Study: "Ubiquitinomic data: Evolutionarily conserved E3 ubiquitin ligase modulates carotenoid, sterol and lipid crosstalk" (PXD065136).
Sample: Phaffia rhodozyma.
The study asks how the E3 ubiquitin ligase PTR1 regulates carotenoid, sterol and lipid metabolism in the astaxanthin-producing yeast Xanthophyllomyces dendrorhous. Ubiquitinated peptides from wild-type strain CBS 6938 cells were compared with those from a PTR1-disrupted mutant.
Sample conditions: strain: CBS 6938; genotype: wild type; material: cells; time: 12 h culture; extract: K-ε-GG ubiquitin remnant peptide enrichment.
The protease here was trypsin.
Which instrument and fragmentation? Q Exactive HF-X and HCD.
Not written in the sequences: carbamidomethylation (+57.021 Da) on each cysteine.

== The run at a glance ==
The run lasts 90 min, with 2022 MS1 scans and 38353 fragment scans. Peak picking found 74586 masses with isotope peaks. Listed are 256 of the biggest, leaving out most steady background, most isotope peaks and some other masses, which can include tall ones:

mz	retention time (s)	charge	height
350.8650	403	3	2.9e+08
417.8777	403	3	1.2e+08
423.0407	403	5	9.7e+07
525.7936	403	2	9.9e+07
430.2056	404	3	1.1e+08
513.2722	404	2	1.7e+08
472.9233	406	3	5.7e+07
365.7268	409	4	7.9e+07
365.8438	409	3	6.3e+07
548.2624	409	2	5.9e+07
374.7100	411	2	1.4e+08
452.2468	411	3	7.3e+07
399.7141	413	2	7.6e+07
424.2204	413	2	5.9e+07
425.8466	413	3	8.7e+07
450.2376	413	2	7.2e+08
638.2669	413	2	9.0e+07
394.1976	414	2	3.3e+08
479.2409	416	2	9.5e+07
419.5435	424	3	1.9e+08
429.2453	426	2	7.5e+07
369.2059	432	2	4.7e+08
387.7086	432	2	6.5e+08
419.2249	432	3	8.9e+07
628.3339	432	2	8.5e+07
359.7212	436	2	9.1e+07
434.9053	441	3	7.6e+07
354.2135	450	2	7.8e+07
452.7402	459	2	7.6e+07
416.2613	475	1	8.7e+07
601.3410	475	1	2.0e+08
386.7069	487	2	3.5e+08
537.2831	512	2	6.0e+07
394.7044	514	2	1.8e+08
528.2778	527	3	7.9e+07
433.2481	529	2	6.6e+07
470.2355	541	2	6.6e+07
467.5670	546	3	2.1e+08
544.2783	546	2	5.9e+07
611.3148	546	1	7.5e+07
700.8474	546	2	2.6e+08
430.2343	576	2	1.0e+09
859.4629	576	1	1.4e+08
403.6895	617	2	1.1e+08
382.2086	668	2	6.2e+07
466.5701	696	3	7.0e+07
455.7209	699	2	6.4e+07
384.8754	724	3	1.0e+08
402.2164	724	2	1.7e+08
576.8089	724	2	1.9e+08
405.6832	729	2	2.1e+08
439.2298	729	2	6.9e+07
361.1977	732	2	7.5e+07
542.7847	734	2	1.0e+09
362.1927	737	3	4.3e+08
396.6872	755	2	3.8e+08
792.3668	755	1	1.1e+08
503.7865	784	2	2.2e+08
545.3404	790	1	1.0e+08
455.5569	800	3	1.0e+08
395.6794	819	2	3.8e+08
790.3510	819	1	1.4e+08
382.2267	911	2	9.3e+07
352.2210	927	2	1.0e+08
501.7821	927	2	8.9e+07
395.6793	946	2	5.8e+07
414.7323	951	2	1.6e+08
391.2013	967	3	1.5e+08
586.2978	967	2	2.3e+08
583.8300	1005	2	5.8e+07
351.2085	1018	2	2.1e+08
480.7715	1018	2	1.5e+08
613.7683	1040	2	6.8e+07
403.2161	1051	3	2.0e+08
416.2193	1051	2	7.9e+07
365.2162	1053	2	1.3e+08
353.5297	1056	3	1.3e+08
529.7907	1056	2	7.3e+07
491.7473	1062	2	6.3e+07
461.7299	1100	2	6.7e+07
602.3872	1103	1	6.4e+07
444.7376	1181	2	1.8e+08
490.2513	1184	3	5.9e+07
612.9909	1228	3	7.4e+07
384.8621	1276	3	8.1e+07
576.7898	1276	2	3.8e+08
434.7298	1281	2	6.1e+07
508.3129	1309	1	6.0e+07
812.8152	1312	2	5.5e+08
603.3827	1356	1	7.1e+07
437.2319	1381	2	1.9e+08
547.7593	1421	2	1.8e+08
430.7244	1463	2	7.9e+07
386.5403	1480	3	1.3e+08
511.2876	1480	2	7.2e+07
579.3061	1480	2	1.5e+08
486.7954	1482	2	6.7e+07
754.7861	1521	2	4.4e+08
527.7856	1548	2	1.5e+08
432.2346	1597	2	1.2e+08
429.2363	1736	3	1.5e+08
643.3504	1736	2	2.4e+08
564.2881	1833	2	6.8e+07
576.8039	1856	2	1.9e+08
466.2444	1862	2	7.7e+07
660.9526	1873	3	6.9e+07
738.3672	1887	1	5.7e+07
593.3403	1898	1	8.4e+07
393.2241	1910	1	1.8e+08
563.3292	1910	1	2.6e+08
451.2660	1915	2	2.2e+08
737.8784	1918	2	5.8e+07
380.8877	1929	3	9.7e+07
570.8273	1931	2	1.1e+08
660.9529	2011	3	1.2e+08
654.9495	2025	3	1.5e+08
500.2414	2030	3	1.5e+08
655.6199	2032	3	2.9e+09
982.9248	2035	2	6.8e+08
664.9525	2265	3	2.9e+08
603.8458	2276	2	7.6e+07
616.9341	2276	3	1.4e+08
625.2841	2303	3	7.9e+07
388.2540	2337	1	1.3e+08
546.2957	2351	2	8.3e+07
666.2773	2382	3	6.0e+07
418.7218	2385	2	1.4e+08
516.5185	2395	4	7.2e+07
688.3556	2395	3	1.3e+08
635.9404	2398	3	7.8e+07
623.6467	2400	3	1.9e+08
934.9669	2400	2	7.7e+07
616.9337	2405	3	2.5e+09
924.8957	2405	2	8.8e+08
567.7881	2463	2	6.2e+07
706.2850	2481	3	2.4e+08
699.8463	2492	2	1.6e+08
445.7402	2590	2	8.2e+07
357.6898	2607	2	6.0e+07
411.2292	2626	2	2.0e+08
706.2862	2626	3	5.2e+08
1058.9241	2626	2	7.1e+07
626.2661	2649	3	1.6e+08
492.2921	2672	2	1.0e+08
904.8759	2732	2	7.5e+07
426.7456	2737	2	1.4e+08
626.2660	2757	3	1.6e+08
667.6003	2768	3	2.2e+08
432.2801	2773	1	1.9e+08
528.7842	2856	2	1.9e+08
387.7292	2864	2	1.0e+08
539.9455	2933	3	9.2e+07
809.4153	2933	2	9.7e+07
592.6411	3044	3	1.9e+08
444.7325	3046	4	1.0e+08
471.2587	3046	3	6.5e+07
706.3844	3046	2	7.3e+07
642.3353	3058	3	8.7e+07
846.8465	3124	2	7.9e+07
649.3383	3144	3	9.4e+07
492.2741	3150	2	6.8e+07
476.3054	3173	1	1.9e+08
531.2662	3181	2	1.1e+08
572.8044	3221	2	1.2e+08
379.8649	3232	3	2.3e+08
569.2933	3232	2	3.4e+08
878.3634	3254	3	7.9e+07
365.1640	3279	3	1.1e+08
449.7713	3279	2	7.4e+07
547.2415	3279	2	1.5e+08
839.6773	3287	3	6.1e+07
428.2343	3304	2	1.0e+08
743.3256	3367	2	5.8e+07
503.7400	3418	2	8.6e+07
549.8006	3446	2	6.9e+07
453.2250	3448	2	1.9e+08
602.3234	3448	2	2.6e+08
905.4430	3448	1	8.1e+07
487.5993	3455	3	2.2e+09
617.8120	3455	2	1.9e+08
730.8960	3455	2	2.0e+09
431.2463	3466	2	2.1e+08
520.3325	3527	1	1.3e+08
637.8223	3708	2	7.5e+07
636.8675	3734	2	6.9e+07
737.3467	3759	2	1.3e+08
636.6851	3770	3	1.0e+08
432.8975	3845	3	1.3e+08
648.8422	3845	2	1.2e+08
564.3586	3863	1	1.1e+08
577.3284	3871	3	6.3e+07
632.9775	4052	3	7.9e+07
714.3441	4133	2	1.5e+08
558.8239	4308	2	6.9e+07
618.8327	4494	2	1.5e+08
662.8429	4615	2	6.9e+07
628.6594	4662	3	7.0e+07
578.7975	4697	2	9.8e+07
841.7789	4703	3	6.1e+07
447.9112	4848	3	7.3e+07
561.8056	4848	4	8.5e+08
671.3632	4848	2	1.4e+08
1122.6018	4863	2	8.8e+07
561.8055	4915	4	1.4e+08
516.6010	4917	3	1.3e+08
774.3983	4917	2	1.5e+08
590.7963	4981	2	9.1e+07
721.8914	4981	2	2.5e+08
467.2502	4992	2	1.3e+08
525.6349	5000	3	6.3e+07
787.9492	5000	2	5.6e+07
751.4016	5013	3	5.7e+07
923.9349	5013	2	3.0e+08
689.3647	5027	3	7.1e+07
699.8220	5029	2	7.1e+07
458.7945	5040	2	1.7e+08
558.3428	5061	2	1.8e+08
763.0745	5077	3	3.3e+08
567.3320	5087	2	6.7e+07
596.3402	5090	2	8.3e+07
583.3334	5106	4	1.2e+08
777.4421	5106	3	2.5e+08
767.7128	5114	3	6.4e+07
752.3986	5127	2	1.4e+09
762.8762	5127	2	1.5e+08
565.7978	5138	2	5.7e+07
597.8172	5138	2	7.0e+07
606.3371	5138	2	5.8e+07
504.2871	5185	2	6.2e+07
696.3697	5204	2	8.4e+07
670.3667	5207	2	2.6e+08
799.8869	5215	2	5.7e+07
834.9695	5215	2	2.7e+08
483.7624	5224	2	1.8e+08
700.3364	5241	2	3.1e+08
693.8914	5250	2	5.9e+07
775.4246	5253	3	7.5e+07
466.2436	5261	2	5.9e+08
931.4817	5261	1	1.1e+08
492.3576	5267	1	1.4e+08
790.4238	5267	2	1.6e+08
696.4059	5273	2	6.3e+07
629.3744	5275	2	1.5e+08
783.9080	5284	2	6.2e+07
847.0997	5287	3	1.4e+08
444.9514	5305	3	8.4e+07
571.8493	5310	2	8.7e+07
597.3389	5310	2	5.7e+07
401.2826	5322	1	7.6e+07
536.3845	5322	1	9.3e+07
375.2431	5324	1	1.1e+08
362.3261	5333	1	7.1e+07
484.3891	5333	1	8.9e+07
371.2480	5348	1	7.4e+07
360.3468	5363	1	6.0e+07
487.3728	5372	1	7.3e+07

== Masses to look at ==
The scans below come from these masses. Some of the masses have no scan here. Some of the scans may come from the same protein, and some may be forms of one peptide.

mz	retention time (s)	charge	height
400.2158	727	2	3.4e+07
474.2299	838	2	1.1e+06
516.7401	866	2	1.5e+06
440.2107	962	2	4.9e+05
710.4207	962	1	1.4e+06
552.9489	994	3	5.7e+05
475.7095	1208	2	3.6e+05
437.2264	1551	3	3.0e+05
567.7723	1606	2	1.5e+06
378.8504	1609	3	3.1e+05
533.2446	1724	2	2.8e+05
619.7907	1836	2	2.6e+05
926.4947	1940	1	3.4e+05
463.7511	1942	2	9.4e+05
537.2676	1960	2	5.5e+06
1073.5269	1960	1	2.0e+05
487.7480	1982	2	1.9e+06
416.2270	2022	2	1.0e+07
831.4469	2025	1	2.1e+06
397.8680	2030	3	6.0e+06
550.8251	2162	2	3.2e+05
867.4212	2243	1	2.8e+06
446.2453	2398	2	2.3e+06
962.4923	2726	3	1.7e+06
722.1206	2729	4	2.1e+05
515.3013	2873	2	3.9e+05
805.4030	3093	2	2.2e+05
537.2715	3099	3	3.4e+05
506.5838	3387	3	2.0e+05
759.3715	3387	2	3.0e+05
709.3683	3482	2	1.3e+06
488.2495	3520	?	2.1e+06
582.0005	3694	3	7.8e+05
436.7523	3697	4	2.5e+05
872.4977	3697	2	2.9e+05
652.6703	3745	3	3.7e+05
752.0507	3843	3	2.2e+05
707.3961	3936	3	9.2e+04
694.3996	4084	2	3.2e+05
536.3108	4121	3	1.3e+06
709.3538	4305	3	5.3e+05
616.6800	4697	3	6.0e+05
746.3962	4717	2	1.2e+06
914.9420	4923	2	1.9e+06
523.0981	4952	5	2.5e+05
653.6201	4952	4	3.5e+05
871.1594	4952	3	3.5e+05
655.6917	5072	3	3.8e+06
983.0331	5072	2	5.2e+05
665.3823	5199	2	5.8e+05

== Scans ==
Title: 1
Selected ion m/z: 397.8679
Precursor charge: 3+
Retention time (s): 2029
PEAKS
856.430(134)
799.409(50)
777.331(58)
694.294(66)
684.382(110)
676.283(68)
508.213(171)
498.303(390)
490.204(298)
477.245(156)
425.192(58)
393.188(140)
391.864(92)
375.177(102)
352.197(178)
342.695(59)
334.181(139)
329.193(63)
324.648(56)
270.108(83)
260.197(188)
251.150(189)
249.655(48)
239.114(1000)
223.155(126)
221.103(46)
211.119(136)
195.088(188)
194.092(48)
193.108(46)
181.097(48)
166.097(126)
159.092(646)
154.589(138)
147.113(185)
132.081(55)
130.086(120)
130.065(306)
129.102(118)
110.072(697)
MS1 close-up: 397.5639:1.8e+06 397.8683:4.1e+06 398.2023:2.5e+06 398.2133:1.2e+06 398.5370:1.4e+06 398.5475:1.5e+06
Peptide: HTPGDWTHIK (very high, 99%)
Source protein: aspartate transaminase (A0A0F7SQP0, Phaffia rhodozyma)
Annotated peaks: 147.113: y1, 260.197: y2, 498.303: y4, 249.655: y4^2, 684.382: y5, 342.695: y5^2, 799.409: y6, 856.430: y7, 477.245: y8^2, 239.114: b2, 393.188: b4, 508.213: b5, 694.294: b6, 129.102: y1-18, 130.086: y1-17, 334.181: y5-17^2, 221.103: b2-18, 375.177: b4-18, 490.204: b5-18, 676.283: b6-18, 777.331: b7-18, 211.119: a2, 391.864: precursor-18^3, 223.155: int HI-28, 251.150: int HI, 270.108: int PGD, 352.197: int THI, 425.192: int WTH, 110.072: immonium H, 159.092: immonium W

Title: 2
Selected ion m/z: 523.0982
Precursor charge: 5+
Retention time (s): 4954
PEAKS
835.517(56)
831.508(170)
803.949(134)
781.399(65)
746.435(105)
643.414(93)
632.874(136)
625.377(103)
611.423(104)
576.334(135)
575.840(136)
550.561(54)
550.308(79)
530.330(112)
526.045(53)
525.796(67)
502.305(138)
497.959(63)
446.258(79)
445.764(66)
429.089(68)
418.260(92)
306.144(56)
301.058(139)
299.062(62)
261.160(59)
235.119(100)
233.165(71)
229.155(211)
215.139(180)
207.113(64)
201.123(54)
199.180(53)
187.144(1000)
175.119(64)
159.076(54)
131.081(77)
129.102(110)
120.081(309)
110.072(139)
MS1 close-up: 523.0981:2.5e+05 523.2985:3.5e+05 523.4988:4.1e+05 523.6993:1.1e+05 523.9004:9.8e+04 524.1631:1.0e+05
Peptide: TILSPHSAVVDGGIIKDQHLEILR (high, 90%)
Source protein: Glycerate-and formate-dehydrogenase (A0A0F7SL99, Phaffia rhodozyma)
Annotated peaks: 175.119: y1, 530.330: y4, 643.414: y5, 576.334: y9^2, 632.874: y10^2, 746.435: y13^2, 497.959: y13^3, 803.949: y14^2, 215.139: b2, 445.764: y7-18^2, 446.258: y7-17^2, 187.144: a2, 131.081: int SA-28, 159.076: int SA, 201.123: int LS, 235.119: int PH, 110.072: immonium H

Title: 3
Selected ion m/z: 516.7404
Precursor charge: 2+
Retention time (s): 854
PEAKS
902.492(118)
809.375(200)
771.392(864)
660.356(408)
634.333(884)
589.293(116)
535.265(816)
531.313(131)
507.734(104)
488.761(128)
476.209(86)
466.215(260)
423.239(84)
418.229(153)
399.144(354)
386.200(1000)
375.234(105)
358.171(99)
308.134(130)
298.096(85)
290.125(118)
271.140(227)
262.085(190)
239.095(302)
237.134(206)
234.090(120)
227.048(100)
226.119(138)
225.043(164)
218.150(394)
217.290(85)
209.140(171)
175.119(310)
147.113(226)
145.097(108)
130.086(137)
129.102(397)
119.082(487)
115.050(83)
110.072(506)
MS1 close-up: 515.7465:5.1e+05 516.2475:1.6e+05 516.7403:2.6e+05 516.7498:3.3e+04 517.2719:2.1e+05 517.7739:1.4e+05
Peptide: TCHVCSLR (very high, 99%)
Source protein: RING-type E3 ubiquitin transferase (A0A0F7SNY7, Phaffia rhodozyma)
Annotated peaks: 175.119: y1, 375.234: y3, 535.265: y4, 634.333: y5, 771.392: y6, 386.200: y6^2, 466.215: y7^2, 262.085: b2, 399.144: b3, 234.090: a2, 507.734: precursor-18^2, 209.140: int HV-28, 237.134: int HV, 298.096: int CH, 110.072: immonium H

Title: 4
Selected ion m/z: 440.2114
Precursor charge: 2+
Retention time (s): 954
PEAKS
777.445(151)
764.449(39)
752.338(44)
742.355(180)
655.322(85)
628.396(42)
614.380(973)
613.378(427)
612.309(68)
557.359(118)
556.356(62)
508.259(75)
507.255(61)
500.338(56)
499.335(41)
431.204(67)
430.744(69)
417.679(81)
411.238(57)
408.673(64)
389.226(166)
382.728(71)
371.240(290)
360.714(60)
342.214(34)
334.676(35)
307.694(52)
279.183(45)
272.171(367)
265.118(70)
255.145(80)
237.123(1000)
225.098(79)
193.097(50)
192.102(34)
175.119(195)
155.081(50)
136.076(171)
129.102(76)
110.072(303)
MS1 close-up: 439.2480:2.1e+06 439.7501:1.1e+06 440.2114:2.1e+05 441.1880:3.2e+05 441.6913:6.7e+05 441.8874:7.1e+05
Peptide: HSTFMTR (high, 95%)
Source protein: RING-type E3 ubiquitin transferase (A0A0F7SNY7, Phaffia rhodozyma)
Annotated peaks: 175.119: y1, 655.322: y5, 742.355: y6, 225.098: b2, 431.204: precursor-18^2, 110.072: immonium H

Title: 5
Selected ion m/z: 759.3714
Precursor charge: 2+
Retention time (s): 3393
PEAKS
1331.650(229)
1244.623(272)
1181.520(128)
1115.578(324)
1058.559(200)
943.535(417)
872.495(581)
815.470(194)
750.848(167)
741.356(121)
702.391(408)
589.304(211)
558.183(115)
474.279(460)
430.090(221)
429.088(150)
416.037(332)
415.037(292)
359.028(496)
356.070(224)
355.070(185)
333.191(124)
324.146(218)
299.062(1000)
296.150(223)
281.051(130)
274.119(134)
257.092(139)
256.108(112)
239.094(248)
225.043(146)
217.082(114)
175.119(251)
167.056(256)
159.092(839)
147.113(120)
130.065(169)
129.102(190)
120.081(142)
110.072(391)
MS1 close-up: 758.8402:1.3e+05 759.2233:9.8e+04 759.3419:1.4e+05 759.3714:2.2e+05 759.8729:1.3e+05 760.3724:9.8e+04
Peptide: WSEGDAGLLDGK(+114.04)R (very high, 99%)
Source protein: Eukaryotic translation initiation factor 3 subunit L (A0A0F7SF84, Phaffia rhodozyma)
Annotated peaks: 175.119: y1, 474.279: y3, 589.304: y4, 702.391: y5, 815.470: y6, 872.495: y7, 943.535: y8, 1058.559: y9, 1115.578: y10, 1244.623: y11, 1331.650: y12, 274.119: b2, 256.108: b2-18, 217.082: int SE, 159.092: immonium W

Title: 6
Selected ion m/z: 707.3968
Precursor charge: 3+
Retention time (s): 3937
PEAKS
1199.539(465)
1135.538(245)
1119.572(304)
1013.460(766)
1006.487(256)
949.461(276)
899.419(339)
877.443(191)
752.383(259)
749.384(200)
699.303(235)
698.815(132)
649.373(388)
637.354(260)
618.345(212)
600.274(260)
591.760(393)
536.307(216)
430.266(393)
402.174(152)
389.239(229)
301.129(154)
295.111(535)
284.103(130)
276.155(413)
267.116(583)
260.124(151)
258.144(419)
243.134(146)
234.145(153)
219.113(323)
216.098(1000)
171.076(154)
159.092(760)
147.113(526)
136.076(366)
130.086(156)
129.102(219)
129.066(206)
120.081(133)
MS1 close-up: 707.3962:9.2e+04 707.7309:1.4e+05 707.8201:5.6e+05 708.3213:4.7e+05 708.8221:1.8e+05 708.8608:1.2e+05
Peptide: SSPK(+114.04)TILSPHSAVVDGGIIK (very low, 30%); else other (moderate, 70%)
Source protein: Glycerate-and formate-dehydrogenase (A0A0F7SL99, Phaffia rhodozyma), if the peptide is right
Annotated peaks: 147.113: y1, 649.373: y18^3, 129.102: y1-18, 130.086: y1-17
Probable co-eluting peptide: TNWNM(+15.99)DTFIEK [z=2] - 216.098: b2, 276.155: y2, 389.239: y3, 402.174: b3, 536.307: y4, 637.354: y5, 752.383: y6, 899.419: y7, 1013.460: y8, 1199.539: y9

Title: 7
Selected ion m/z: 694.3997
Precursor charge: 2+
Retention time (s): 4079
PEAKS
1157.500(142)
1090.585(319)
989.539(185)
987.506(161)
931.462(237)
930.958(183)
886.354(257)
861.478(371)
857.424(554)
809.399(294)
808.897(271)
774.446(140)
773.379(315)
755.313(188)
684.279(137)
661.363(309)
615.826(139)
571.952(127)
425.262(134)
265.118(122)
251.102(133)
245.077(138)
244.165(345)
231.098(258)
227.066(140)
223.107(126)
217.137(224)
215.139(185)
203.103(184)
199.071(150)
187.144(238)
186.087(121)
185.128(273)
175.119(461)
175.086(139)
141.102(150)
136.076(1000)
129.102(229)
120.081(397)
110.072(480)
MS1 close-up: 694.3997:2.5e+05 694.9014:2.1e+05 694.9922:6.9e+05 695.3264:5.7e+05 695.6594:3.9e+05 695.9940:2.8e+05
Peptide: IAITQSISGTGALR (very high, 99%)
Source protein: aspartate transaminase (A0A0F7SQP0, Phaffia rhodozyma)
Annotated peaks: 175.119: y1, 661.363: y7, 774.446: y8, 861.478: y9, 989.539: y10, 1090.585: y11, 185.128: b2
Probable co-eluting peptide: TEASLMASCFDR [z=2] - 231.098: b2, 684.279: y5, 755.313: y6, 886.354: y7, 1157.500: y10

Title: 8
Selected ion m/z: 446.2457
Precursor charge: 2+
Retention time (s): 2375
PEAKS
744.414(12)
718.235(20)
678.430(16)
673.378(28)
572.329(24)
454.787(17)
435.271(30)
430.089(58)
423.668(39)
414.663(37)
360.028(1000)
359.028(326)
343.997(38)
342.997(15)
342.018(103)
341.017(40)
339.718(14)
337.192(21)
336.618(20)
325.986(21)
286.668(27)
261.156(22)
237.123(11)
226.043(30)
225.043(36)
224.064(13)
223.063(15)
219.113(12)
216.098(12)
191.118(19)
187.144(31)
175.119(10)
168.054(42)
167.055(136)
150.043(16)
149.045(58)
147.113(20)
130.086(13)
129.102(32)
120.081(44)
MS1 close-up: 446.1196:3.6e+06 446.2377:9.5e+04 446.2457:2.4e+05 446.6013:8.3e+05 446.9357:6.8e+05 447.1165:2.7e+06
Peptide: FATHFIR (high, 90%)
Source protein: Eukaryotic translation initiation factor 3 subunit L (A0A0F7SF84, Phaffia rhodozyma)
Annotated peaks: 175.119: y1, 435.271: y3, 572.329: y4, 286.668: y4^2, 673.378: y5, 337.192: y5^2, 744.414: y6, 219.113: b2, 191.118: a2, 120.081: immonium F

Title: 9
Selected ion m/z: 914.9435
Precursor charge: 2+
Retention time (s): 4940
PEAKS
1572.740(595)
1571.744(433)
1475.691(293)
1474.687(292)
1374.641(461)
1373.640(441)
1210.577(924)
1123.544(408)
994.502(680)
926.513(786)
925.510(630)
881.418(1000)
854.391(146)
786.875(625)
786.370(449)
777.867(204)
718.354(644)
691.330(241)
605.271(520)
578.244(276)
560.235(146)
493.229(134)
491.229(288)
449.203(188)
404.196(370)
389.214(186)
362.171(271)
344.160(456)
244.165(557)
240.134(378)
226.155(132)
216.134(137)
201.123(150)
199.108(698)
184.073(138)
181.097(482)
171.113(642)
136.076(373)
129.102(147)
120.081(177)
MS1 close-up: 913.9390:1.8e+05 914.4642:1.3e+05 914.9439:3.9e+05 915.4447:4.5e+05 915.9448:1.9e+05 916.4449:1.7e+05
Peptide: GSIPTYSELYLNSCPK (very high, 99%)
Source protein: Eukaryotic translation initiation factor 3 subunit L (A0A0F7SF84, Phaffia rhodozyma)
Annotated peaks: 244.165: y2, 404.196: y3, 491.229: y4, 605.271: y5, 718.354: y6, 881.418: y7, 994.502: y8, 1123.544: y9, 1210.577: y10, 1373.640: y11, 1474.687: y12, 1571.744: y13, 786.370: y13^2, 129.102: y1-18, 226.155: y2-18, 777.867: y13-17^2, 240.134: b3-18, 171.113: int PT-28, 181.097: int PT-18, 199.108: int PT, 201.123: int SI, 344.160: int PTY-18, 362.171: int PTY, 449.203: int PTYS, 493.229: int YSEL, 578.244: int PTYSE, 691.330: int PTYSEL, 136.076: immonium Y, 786.875: y13^2+i, 1374.641: y11+i, 1475.691: y12+i, 1572.740: y13+i

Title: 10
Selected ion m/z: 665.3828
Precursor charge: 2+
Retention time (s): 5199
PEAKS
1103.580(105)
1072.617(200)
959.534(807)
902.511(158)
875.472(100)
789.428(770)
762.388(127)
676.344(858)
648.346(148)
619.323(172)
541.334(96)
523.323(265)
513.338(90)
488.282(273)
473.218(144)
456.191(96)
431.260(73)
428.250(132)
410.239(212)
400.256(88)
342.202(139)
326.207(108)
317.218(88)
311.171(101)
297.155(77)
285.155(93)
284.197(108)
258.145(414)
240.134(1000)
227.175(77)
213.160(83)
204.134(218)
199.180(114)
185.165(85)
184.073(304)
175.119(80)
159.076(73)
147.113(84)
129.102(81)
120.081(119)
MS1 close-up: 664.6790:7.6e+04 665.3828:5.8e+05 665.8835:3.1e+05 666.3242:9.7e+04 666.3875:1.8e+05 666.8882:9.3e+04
Peptide: GTVLGIIGMGNIGK (very high, 99%)
Source protein: Glycerate-and formate-dehydrogenase (A0A0F7SL99, Phaffia rhodozyma)
Annotated peaks: 147.113: y1, 204.134: y2, 317.218: y3, 431.260: y4, 488.282: y5, 619.323: y6, 676.344: y7, 789.428: y8, 902.511: y9, 959.534: y10, 1072.617: y11, 159.076: b2, 258.145: b3, 428.250: b5, 541.334: b6, 129.102: y1-18, 240.134: b3-18, 410.239: b5-18, 523.323: b6-18, 400.256: a5, 513.338: a6, 185.165: int VL-28, 199.180: int II-28, 213.160: int VL, 227.175: int II, 284.197: int LGI, 285.155: int GNI

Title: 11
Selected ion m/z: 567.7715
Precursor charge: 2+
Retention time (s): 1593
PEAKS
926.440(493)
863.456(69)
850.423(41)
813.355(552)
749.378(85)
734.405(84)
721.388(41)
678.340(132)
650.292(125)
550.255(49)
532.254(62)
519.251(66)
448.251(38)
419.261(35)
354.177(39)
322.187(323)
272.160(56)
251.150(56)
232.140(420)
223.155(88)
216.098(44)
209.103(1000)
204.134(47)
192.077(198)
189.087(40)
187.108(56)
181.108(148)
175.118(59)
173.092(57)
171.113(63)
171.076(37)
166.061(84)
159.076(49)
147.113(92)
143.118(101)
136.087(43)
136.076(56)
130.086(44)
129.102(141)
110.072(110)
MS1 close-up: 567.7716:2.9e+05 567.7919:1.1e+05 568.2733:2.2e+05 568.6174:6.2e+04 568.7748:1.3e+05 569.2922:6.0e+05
Peptide: AHIYMTADGR (very high, 99%)
Source protein: aspartate transaminase (A0A0F7SQP0, Phaffia rhodozyma)
Annotated peaks: 175.118: y1, 232.140: y2, 519.251: y5, 650.292: y6, 813.355: y7, 926.440: y8, 532.254: y9^2, 209.103: b2, 322.187: b3, 181.108: a2, 173.092: int TA, 223.155: int HI-28, 251.150: int HI, 110.072: immonium H, 136.076: immonium Y

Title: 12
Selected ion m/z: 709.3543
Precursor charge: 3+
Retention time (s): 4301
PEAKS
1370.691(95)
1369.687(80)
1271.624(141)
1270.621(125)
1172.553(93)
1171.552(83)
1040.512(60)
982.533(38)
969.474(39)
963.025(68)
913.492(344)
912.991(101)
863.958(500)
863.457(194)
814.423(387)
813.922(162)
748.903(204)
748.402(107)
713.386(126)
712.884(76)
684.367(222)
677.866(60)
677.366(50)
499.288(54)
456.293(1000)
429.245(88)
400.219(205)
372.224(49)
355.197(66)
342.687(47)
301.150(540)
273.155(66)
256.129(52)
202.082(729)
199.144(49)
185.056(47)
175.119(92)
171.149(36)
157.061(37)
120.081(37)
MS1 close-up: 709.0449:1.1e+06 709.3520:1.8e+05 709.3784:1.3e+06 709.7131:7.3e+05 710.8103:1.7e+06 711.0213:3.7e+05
Peptide: THGWAASGFGGVNSIPSAPANK (low, 60%); else other (low, 40%)
Source protein: cyclin-dependent kinase (A0A0F7SK64, Phaffia rhodozyma), if the peptide is right
Annotated peaks: 429.245: y4, 684.367: y7, 342.687: y7^2, 813.922: y18-18^2, 814.423: y18-17^2, 120.081: immonium F

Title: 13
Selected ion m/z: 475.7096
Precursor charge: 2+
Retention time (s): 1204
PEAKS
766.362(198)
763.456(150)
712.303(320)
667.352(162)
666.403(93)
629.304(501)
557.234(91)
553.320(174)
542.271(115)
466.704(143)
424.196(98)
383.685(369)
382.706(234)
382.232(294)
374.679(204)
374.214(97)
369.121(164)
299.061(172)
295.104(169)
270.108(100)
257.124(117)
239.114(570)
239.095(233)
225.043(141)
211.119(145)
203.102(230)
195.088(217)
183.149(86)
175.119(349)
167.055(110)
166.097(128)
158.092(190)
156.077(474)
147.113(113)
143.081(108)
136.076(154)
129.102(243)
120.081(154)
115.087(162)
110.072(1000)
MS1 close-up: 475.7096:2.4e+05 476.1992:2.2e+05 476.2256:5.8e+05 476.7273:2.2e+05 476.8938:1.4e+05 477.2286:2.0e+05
Peptide: none found

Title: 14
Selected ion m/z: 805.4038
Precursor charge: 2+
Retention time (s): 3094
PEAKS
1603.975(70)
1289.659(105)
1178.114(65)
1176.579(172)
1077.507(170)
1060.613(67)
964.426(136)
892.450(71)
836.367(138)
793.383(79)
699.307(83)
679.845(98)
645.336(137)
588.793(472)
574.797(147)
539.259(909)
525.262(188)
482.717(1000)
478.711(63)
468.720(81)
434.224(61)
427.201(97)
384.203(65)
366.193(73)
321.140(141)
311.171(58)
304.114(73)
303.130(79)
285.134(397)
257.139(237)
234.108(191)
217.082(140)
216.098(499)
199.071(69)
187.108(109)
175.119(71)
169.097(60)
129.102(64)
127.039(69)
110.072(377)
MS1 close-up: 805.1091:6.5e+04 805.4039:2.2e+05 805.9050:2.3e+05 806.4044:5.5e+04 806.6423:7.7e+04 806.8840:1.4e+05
Peptide: HFVEEGHQIVLSQS (very high, 99%)
Source protein: aspartate transaminase (A0A0F7SQP0, Phaffia rhodozyma)
Annotated peaks: 234.108: y2, 321.140: y3, 434.224: y4, 285.134: b2, 384.203: b3, 699.307: b6, 836.367: b7, 964.426: b8, 482.717: b8^2, 1077.507: b9, 539.259: b9^2, 1176.579: b10, 588.793: b10^2, 1289.659: b11, 645.336: b11^2, 216.098: y2-18, 217.082: y2-17, 303.130: y3-18, 304.114: y3-17, 366.193: b3-18, 679.845: b12-18^2, 257.139: a2, 110.072: immonium H

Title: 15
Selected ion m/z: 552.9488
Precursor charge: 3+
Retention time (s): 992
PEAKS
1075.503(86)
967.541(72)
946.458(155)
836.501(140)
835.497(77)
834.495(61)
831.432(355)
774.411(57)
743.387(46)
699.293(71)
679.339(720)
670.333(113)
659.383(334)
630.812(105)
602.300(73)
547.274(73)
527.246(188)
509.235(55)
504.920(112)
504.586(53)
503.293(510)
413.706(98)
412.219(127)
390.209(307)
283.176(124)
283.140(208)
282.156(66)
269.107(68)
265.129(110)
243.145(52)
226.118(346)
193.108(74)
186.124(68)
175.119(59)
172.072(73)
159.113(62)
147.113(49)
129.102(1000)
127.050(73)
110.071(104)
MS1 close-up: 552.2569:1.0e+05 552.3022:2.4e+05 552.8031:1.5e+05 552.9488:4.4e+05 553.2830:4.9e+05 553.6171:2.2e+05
Peptide: none found

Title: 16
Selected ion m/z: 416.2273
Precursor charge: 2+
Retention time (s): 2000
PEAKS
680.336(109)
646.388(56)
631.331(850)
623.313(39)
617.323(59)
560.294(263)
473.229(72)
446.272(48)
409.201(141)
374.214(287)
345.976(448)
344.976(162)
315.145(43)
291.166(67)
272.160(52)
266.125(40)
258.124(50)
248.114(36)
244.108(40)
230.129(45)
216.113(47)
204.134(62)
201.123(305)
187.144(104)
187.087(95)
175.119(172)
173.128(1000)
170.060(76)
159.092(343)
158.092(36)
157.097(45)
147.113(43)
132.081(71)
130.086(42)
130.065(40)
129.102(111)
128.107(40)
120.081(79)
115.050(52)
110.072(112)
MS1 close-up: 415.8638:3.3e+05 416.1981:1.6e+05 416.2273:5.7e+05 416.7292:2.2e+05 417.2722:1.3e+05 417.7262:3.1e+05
Peptide: TVAWGAAR (very high, 99%)
Source protein: Eukaryotic translation initiation factor 3 subunit L (A0A0F7SF84, Phaffia rhodozyma)
Annotated peaks: 175.119: y1, 374.214: y4, 560.294: y5, 631.331: y6, 201.123: b2, 272.160: b3, 158.092: y1-17, 173.128: a2, 216.113: int WG-28, 230.129: int AW-28, 244.108: int WG, 258.124: int AW, 315.145: int AWG, 159.092: immonium W

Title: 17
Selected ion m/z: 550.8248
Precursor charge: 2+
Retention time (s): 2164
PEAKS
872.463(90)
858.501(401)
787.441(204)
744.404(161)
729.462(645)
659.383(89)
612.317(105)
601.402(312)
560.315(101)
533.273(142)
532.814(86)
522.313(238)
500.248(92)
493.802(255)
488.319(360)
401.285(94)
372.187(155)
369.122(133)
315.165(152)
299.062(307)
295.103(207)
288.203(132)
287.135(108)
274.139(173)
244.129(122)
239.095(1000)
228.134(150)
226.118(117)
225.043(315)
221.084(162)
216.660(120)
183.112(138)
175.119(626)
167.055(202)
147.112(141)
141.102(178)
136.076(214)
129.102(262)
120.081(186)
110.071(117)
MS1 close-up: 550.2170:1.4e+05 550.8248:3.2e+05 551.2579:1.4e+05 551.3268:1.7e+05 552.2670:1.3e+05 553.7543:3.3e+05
Peptide: K(+114.04)EQISLIR (very high, 99%)
Source protein: Glycerate-and formate-dehydrogenase (A0A0F7SL99, Phaffia rhodozyma)
Annotated peaks: 175.119: y1, 288.203: y2, 401.285: y3, 488.319: y4, 601.402: y5, 729.462: y6, 858.501: y7, 372.187: b2, 500.248: b3

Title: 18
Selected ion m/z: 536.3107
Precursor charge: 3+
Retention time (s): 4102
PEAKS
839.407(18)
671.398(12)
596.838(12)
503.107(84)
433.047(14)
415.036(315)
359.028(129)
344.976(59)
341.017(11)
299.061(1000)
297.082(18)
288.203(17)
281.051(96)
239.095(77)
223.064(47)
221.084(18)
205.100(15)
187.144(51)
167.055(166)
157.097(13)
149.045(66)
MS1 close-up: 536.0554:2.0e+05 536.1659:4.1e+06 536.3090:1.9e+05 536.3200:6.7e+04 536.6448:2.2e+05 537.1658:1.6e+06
Peptide: TILSPHSAVVDGGIIK (low, 60%); else other (low, 40%)
Source protein: Glycerate-and formate-dehydrogenase (A0A0F7SL99, Phaffia rhodozyma), if the peptide is right
Annotated peaks: 187.144: y3^2, 596.838: y12^2

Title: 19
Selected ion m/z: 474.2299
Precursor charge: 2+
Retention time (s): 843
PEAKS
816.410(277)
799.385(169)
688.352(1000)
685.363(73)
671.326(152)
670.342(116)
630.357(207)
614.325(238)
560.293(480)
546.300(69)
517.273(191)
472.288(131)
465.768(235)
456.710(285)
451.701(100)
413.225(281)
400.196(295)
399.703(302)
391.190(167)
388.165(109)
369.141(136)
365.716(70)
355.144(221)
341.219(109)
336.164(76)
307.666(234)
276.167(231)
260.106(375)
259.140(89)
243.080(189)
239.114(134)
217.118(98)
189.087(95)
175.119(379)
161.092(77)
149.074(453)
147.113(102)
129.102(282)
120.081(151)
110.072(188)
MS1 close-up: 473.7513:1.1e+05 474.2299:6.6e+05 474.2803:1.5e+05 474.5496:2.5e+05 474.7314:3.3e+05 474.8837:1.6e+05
Peptide: MQQFHTR (very high, 99%)
Source protein: Eukaryotic translation initiation factor 3 subunit L (A0A0F7SF84, Phaffia rhodozyma)
Annotated peaks: 175.119: y1, 276.167: y2, 413.225: y3, 560.293: y4, 688.352: y5, 816.410: y6, 260.106: b2, 388.165: b3, 259.140: y2-17, 670.342: y5-18, 671.326: y5-17, 336.164: y5-17^2, 799.385: y6-17, 399.703: y6-18^2, 400.196: y6-17^2, 243.080: b2-17, 239.114: int HT, 110.072: immonium H, 120.081: immonium F

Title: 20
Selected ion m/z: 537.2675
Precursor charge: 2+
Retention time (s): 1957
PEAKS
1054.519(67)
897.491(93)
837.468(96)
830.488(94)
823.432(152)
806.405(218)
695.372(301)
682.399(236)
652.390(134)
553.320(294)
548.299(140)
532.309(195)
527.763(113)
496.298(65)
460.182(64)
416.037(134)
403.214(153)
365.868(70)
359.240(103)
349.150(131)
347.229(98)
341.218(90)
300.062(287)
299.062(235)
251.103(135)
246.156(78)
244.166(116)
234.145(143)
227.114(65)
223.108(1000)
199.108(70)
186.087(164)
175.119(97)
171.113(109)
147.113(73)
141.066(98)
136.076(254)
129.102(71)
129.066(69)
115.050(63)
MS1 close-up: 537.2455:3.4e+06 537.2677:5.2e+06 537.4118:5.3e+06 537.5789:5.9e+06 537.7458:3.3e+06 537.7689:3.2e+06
Peptide: SYQYGQISK (very high, 99%)
Source protein: Eukaryotic translation initiation factor 3 subunit L (A0A0F7SF84, Phaffia rhodozyma)
Annotated peaks: 147.113: y1, 234.145: y2, 347.229: y3, 532.309: y5, 695.372: y6, 823.432: y7, 251.103: b2, 129.102: y1-18, 806.405: y7-17, 403.214: y7-18^2, 223.108: a2, 186.087: int GQ, 349.150: int QYG, 136.076: immonium Y

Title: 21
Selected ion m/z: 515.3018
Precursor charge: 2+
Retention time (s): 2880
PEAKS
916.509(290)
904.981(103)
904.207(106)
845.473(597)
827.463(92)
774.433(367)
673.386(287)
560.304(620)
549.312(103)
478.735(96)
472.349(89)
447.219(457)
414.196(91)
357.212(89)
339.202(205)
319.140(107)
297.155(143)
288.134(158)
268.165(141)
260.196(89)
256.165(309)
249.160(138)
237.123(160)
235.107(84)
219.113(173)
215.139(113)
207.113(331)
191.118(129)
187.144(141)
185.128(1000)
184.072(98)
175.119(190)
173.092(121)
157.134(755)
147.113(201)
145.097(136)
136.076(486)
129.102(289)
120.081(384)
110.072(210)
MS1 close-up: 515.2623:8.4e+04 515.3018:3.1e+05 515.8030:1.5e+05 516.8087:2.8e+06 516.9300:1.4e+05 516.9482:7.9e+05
Peptide: LAATILGNEK (very high, 99%)
Source protein: aspartate transaminase (A0A0F7SQP0, Phaffia rhodozyma)
Annotated peaks: 147.113: y1, 447.219: y4, 560.304: y5, 673.386: y6, 774.433: y7, 845.473: y8, 916.509: y9, 185.128: b2, 256.165: b3, 357.212: b4, 129.102: y1-18, 827.463: y8-18, 339.202: b4-18, 157.134: a2, 145.097: int AT-28, 173.092: int AT, 187.144: int TI-28, 215.139: int TI, 414.196: int LGNE

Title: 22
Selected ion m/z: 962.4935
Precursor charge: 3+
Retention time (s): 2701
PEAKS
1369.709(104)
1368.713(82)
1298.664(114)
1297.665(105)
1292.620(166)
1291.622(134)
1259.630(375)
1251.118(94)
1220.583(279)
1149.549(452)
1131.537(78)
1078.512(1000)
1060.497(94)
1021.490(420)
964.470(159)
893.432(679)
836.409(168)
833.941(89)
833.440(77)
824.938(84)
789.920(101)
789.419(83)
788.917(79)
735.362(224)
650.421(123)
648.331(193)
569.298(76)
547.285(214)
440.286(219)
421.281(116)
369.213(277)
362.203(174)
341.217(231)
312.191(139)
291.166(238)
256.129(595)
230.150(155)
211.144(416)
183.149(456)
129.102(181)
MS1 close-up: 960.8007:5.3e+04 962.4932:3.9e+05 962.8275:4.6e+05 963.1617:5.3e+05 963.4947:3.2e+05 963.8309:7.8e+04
Peptide: SAPLPITKPGSAQSSTAAAAGGAGTSTGQAGSK (high, 90%)
Source protein: Eukaryotic translation initiation factor 3 subunit L (A0A0F7SF84, Phaffia rhodozyma)
Annotated peaks: 291.166: y3, 362.203: y4, 547.285: y6, 648.331: y7, 735.362: y8, 836.409: y9, 893.432: y10, 964.470: y11, 1021.490: y12, 1078.512: y13, 1149.549: y14, 1220.583: y15, 1291.622: y16, 256.129: b3, 369.213: b4, 833.440: b18^2, 129.102: y1-18, 1060.497: y13-18, 1131.537: y14-18, 788.917: b17-18^2, 789.419: b17-17^2, 824.938: b18-17^2, 341.217: a4, 183.149: int PL-28, 211.144: int PL, 230.150: int TK, 312.191: int PIT, 421.281: int PLPI, 440.286: int PITK, 650.421: int PLPITK, 789.920: b17-17^2+i, 833.941: b18^2+i, 1292.620: y16+i

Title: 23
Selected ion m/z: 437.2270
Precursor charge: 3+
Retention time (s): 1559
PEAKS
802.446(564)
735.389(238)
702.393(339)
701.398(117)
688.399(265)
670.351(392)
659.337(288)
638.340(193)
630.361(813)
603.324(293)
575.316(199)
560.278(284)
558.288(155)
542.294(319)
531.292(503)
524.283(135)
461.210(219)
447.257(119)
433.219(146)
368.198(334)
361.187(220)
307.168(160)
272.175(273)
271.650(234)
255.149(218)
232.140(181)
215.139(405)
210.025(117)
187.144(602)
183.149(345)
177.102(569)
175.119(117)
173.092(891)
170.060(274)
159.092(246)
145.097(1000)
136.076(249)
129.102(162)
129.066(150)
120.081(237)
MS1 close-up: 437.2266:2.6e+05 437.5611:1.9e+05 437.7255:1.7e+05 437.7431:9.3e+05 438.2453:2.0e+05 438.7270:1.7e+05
Peptide: PLYSNPPTHGAR (low, 50%); else other (low, 50%)
Source protein: aspartate transaminase (A0A0F7SQP0, Phaffia rhodozyma), if the peptide is right
Annotated peaks: 175.119: y1, 638.340: y6, 735.389: y7, 368.198: y7^2, 183.149: a2, 136.076: immonium Y

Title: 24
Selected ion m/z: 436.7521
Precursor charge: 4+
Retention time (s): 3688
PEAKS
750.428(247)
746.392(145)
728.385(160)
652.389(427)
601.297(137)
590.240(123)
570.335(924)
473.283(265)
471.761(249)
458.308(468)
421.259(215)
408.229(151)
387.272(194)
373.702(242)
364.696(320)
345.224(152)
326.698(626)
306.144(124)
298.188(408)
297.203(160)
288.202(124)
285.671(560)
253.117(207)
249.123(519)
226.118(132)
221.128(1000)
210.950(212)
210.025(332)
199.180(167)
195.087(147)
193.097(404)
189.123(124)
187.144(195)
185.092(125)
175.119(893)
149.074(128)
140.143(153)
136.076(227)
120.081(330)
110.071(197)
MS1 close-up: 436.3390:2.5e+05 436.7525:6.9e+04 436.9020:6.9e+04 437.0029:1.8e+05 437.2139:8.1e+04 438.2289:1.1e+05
Peptide: HVHSLATITTIPQVAR (high, 90%)
Source protein: Glycerate-and formate-dehydrogenase (A0A0F7SL99, Phaffia rhodozyma)
Annotated peaks: 175.119: y1, 345.224: y3, 473.283: y4, 570.335: y5, 285.671: y5^2, 746.392: b7, 373.702: b7^2, 728.385: b7-18, 364.696: b7-18^2, 471.761: b9-18^2, 110.071: immonium H

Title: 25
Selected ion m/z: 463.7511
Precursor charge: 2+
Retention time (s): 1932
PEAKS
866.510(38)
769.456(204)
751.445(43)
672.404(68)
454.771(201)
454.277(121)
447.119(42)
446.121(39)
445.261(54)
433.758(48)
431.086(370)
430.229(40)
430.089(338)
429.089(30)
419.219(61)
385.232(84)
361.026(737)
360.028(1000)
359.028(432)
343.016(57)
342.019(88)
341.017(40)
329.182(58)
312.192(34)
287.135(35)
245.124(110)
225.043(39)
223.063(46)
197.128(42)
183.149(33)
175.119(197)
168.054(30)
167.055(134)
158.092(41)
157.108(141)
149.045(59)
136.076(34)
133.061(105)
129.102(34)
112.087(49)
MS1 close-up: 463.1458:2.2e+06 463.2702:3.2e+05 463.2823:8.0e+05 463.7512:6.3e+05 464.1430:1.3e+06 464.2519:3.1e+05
Peptide: TGQPITPVN (high, 90%)
Source protein: Glycerate-and formate-dehydrogenase (A0A0F7SL99, Phaffia rhodozyma)
Annotated peaks: 133.061: y1, 329.182: y3, 430.229: y4, 287.135: b3

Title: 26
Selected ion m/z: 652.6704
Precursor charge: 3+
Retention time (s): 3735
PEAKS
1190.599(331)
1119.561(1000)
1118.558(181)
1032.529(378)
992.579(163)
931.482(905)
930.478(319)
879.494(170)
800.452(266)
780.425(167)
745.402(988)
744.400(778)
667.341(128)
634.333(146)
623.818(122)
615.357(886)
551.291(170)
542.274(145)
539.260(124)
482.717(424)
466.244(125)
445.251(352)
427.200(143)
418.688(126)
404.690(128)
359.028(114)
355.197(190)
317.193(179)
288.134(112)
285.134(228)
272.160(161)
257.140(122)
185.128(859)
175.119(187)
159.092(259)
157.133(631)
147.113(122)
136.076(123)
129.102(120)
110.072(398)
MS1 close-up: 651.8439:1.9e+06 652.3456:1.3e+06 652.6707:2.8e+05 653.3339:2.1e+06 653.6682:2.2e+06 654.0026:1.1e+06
Compared with scan 14, this peptide measures about 346.20 Da heavier. Recurring here: that scan's b2, b8^2 and b9^2. Shifted by that mass: scan 14's y3 to 667.341 (y6 here), y4 to 780.425 (y7 here).
Peptide: HFVEEGHQIVLSQSFAK (high, 90%)
Source protein: aspartate transaminase (A0A0F7SQP0, Phaffia rhodozyma)
Annotated peaks: 147.113: y1, 667.341: y6, 780.425: y7, 879.494: y8, 992.579: y9, 285.134: b2, 418.688: b7^2, 482.717: b8^2, 539.260: b9^2, 129.102: y1-18, 257.140: a2, 110.072: immonium H
Probable co-eluting peptide: IASTWEGIQAAR [z=2] - 175.119: y1, 185.128: b2, 272.160: b3, 317.193: y3, 445.251: y4, 615.357: y6, 744.400: y7, 930.478: y8, 1118.558: y10

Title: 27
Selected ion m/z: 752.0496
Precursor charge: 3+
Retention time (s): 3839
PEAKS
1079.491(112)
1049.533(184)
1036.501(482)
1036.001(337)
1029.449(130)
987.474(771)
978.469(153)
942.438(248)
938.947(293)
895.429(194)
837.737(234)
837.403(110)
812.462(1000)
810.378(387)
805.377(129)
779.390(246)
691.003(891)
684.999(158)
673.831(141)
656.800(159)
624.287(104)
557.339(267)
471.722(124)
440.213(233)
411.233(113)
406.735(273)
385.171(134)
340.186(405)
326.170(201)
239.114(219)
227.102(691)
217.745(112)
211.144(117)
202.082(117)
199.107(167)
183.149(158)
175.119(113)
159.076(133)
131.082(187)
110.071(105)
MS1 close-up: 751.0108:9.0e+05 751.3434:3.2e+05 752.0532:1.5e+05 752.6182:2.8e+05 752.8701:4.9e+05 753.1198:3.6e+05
Peptide: THGWAASGFGGVNSIPSAPANKK (low, 60%); else other (low, 40%)
Source protein: cyclin-dependent kinase (A0A0F7SK64, Phaffia rhodozyma), if the peptide is right
Annotated peaks: 557.339: y5, 812.462: y8, 406.735: y8^2, 239.114: b2, 624.287: b6, 1029.449: b11, 805.377: b17-17^2, 411.233: int PANK, 110.071: immonium H

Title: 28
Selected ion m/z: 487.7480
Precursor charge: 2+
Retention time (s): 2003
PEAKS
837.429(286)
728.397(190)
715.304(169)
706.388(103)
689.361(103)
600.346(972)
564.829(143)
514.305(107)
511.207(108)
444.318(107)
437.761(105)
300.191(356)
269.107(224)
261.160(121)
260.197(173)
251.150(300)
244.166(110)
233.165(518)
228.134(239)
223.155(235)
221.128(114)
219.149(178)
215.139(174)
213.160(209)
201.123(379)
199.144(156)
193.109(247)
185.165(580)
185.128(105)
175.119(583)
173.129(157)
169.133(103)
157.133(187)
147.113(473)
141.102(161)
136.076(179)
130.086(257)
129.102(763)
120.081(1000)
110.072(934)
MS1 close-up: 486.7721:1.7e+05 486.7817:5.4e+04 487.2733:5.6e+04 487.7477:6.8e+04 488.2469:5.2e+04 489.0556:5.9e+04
Peptide: HMQNFGLK (very high, 99%)
Source protein: Glycerate-and formate-dehydrogenase (A0A0F7SL99, Phaffia rhodozyma)
Annotated peaks: 147.113: y1, 260.197: y2, 706.388: y6, 837.429: y7, 269.107: b2, 511.207: b4, 715.304: b6, 129.102: y1-18, 130.086: y1-17, 300.191: y3-17, 689.361: y6-17, 110.072: immonium H, 120.081: immonium F

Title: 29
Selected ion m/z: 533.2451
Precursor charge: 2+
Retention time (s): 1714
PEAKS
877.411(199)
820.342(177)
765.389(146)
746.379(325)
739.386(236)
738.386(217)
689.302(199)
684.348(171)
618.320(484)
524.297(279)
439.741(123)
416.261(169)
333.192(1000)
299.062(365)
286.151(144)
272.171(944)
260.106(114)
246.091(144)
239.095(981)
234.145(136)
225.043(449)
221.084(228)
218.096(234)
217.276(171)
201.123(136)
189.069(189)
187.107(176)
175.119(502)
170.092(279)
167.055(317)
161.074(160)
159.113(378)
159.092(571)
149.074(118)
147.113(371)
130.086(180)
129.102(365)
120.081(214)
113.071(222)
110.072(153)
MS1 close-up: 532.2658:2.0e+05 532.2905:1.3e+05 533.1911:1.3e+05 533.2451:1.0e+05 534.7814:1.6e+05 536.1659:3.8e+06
Peptide: GMMQSDAAVR (very high, 99%)
Source protein: Glycerate-and formate-dehydrogenase (A0A0F7SL99, Phaffia rhodozyma)
Annotated peaks: 175.119: y1, 416.261: y4, 618.320: y6, 746.379: y7, 877.411: y8, 189.069: b2, 161.074: a2

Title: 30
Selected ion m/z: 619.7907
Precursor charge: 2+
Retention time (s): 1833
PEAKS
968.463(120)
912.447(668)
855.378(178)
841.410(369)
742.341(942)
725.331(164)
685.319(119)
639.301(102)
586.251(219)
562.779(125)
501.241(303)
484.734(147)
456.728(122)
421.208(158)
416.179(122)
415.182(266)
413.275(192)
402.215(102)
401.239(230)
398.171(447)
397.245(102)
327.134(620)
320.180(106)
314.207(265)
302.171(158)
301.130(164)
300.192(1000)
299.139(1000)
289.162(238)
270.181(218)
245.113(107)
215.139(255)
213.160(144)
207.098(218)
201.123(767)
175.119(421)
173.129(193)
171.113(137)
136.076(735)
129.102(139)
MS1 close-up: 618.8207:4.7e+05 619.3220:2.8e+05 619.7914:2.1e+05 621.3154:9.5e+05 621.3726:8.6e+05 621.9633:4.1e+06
Peptide: YYAVGVCNHR (very high, 99%)
Source protein: RING-type E3 ubiquitin transferase (A0A0F7SNY7, Phaffia rhodozyma)
Annotated peaks: 175.119: y1, 586.251: y4, 685.319: y5, 742.341: y6, 841.410: y7, 421.208: y7^2, 912.447: y8, 456.728: y8^2, 327.134: b2, 398.171: b3, 299.139: a2, 136.076: immonium Y
Probable co-eluting peptide: IGVLESHPDGGR [z=2] - 171.113: b2, 270.181: b3, 289.162: y3, 501.241: y5, 725.331: y7

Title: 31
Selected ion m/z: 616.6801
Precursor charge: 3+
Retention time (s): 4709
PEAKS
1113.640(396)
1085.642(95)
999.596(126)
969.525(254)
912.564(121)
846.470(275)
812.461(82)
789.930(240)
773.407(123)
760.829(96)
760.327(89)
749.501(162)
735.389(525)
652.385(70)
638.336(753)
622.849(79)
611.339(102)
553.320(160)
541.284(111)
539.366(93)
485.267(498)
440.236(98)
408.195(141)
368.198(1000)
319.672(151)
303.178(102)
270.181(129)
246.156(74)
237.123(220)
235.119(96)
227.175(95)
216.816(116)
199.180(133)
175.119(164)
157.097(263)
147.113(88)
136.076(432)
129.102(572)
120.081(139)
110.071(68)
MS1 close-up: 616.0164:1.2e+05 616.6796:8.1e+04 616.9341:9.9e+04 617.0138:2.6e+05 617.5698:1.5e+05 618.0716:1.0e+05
Peptide: (+43.01)-IIIRPLYSNPPTHGAR (high, 85%); else other (very low, 15%)
Source protein: aspartate transaminase (A0A0F7SQP0, Phaffia rhodozyma)
Annotated peaks: 175.119: y1, 246.156: y2, 303.178: y3, 440.236: y4, 541.284: y5, 638.336: y6, 319.672: y6^2, 735.389: y7, 368.198: y7^2, 789.930: y14^2, 846.470: y15^2, 157.097: b1, 270.181: b2, 539.366: b4, 749.501: b6, 912.564: b7, 999.596: b8, 1113.640: b9, 129.102: a1, 1085.642: a9, 199.180: int II-28, 227.175: int II, 110.071: immonium H, 136.076: immonium Y

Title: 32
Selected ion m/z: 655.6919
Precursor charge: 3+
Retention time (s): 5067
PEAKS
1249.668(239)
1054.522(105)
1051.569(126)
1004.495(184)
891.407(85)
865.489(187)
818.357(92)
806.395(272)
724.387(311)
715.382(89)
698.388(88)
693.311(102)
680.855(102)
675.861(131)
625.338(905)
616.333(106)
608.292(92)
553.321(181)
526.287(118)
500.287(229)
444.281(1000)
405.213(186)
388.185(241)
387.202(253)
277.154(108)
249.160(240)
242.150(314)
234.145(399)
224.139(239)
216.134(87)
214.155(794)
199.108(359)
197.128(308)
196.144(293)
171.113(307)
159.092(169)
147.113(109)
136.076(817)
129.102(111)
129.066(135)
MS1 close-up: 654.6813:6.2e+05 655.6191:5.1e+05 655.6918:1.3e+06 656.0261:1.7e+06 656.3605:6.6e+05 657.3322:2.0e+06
Peptide: QIYLPTPTWGNHIPISK (very high, 99%)
Source protein: aspartate transaminase (A0A0F7SQP0, Phaffia rhodozyma)
Annotated peaks: 147.113: y1, 234.145: y2, 444.281: y4, 865.489: y8, 1051.569: y9, 526.287: y9^2, 1249.668: y11, 625.338: y11^2, 675.861: y12^2, 724.387: y13^2, 242.150: b2, 405.213: b3, 129.102: y1-18, 216.134: y2-18, 616.333: y11-18^2, 715.382: y13-18^2, 224.139: b2-18, 387.202: b3-18, 388.185: b3-17, 500.287: b4-18, 698.388: b6-18, 214.155: a2, 171.113: int PT-28, 199.108: int PT, 249.160: int IY-28, 277.154: int IY, 693.311: int PTWGNH, 136.076: immonium Y, 159.092: immonium W

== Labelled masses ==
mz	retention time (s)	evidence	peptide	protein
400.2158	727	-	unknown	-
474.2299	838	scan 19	MQQFHTR	Eukaryotic translation initiation factor 3 subunit L (A0A0F7SF84)
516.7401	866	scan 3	TCHVCSLR	RING-type E3 ubiquitin transferase (A0A0F7SNY7)
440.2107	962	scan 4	HSTFMTR	RING-type E3 ubiquitin transferase (A0A0F7SNY7)
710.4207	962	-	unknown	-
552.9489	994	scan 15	unknown	-
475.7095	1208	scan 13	unknown	-
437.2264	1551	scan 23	PLYSNPPTHGAR (uncertain)	aspartate transaminase (A0A0F7SQP0), if the peptide is right
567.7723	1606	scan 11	AHIYMTADGR	aspartate transaminase (A0A0F7SQP0)
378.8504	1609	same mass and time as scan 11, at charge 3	AHIYMTADGR	aspartate transaminase (A0A0F7SQP0)
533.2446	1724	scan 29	GMMQSDAAVR	Glycerate-and formate-dehydrogenase (A0A0F7SL99)
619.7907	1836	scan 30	YYAVGVCNHR	RING-type E3 ubiquitin transferase (A0A0F7SNY7)
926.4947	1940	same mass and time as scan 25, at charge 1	TGQPITPVN	Glycerate-and formate-dehydrogenase (A0A0F7SL99)
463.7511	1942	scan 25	TGQPITPVN	Glycerate-and formate-dehydrogenase (A0A0F7SL99)
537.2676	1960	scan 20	SYQYGQISK	Eukaryotic translation initiation factor 3 subunit L (A0A0F7SF84)
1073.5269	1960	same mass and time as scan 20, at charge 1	SYQYGQISK	Eukaryotic translation initiation factor 3 subunit L (A0A0F7SF84)
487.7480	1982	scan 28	HMQNFGLK	Glycerate-and formate-dehydrogenase (A0A0F7SL99)
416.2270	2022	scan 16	TVAWGAAR	Eukaryotic translation initiation factor 3 subunit L (A0A0F7SF84)
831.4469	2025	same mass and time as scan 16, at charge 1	TVAWGAAR	Eukaryotic translation initiation factor 3 subunit L (A0A0F7SF84)
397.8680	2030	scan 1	HTPGDWTHIK	aspartate transaminase (A0A0F7SQP0)
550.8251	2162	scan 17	K(+114.04)EQISLIR	Glycerate-and formate-dehydrogenase (A0A0F7SL99)
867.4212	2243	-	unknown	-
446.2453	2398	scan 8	FATHFIR	Eukaryotic translation initiation factor 3 subunit L (A0A0F7SF84)
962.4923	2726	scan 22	SAPLPITKPGSAQSSTAAAAGGAGTSTGQAGSK	Eukaryotic translation initiation factor 3 subunit L (A0A0F7SF84)
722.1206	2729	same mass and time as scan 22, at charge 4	SAPLPITKPGSAQSSTAAAAGGAGTSTGQAGSK	Eukaryotic translation initiation factor 3 subunit L (A0A0F7SF84)
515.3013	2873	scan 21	LAATILGNEK	aspartate transaminase (A0A0F7SQP0)
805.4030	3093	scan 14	HFVEEGHQIVLSQS	aspartate transaminase (A0A0F7SQP0)
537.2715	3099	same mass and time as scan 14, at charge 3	HFVEEGHQIVLSQS	aspartate transaminase (A0A0F7SQP0)
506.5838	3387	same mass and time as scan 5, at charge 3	WSEGDAGLLDGK(+114.04)R	Eukaryotic translation initiation factor 3 subunit L (A0A0F7SF84)
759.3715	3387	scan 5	WSEGDAGLLDGK(+114.04)R	Eukaryotic translation initiation factor 3 subunit L (A0A0F7SF84)
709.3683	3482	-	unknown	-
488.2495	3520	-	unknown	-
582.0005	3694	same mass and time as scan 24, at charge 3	HVHSLATITTIPQVAR	Glycerate-and formate-dehydrogenase (A0A0F7SL99)
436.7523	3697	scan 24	HVHSLATITTIPQVAR	Glycerate-and formate-dehydrogenase (A0A0F7SL99)
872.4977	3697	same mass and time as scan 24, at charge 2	HVHSLATITTIPQVAR	Glycerate-and formate-dehydrogenase (A0A0F7SL99)
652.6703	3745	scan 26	HFVEEGHQIVLSQSFAK	aspartate transaminase (A0A0F7SQP0)
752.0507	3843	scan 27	THGWAASGFGGVNSIPSAPANKK (uncertain)	cyclin-dependent kinase (A0A0F7SK64), if the peptide is right
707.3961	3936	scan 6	SSPK(+114.04)TILSPHSAVVDGGIIK (only a guess)	Glycerate-and formate-dehydrogenase (A0A0F7SL99), if the peptide is right
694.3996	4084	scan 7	IAITQSISGTGALR	aspartate transaminase (A0A0F7SQP0)
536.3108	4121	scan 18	TILSPHSAVVDGGIIK (uncertain)	Glycerate-and formate-dehydrogenase (A0A0F7SL99), if the peptide is right
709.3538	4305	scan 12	THGWAASGFGGVNSIPSAPANK (uncertain)	cyclin-dependent kinase (A0A0F7SK64), if the peptide is right
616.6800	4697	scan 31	(+43.01)-IIIRPLYSNPPTHGAR	aspartate transaminase (A0A0F7SQP0)
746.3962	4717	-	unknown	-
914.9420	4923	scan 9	GSIPTYSELYLNSCPK	Eukaryotic translation initiation factor 3 subunit L (A0A0F7SF84)
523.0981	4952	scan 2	TILSPHSAVVDGGIIKDQHLEILR	Glycerate-and formate-dehydrogenase (A0A0F7SL99)
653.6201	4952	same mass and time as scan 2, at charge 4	TILSPHSAVVDGGIIKDQHLEILR	Glycerate-and formate-dehydrogenase (A0A0F7SL99)
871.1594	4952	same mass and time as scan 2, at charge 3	TILSPHSAVVDGGIIKDQHLEILR	Glycerate-and formate-dehydrogenase (A0A0F7SL99)
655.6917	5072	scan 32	QIYLPTPTWGNHIPISK	aspartate transaminase (A0A0F7SQP0)
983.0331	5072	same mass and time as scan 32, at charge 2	QIYLPTPTWGNHIPISK	aspartate transaminase (A0A0F7SQP0)
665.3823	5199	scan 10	GTVLGIIGMGNIGK	Glycerate-and formate-dehydrogenase (A0A0F7SL99)

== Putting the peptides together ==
- Scans 1, 7, 11, 14, 21, 26, 31 and 32: 8 peptides of aspartate transaminase (A0A0F7SQP0, Phaffia rhodozyma). These scans cover residues 118-131, 146-162, 255-271, 302-327, 358-367 and 390-399 of its 425 residues. Scan 23 may belong here too.
- Scans 2, 10, 17, 24, 25, 28 and 29: 7 peptides of Glycerate-and formate-dehydrogenase (A0A0F7SL99, Phaffia rhodozyma). These scans cover residues 83-106, 195-204, 221-234, 239-246, 353-376 and 384-392 of its 392 residues. Scans 6 and 18 may belong here too.
- Scans 3, 4 and 30: 3 peptides of RING-type E3 ubiquitin transferase (A0A0F7SNY7, Phaffia rhodozyma). These scans cover residues 91-108 and 450-456 of its 806 residues.
- Scans 5, 8, 9, 16, 19, 20 and 22: 7 peptides of Eukaryotic translation initiation factor 3 subunit L (A0A0F7SF84, Phaffia rhodozyma). These scans cover residues 312-327, 371-386, 475-487, 513-519, 533-565 and 580-587 of its 588 residues.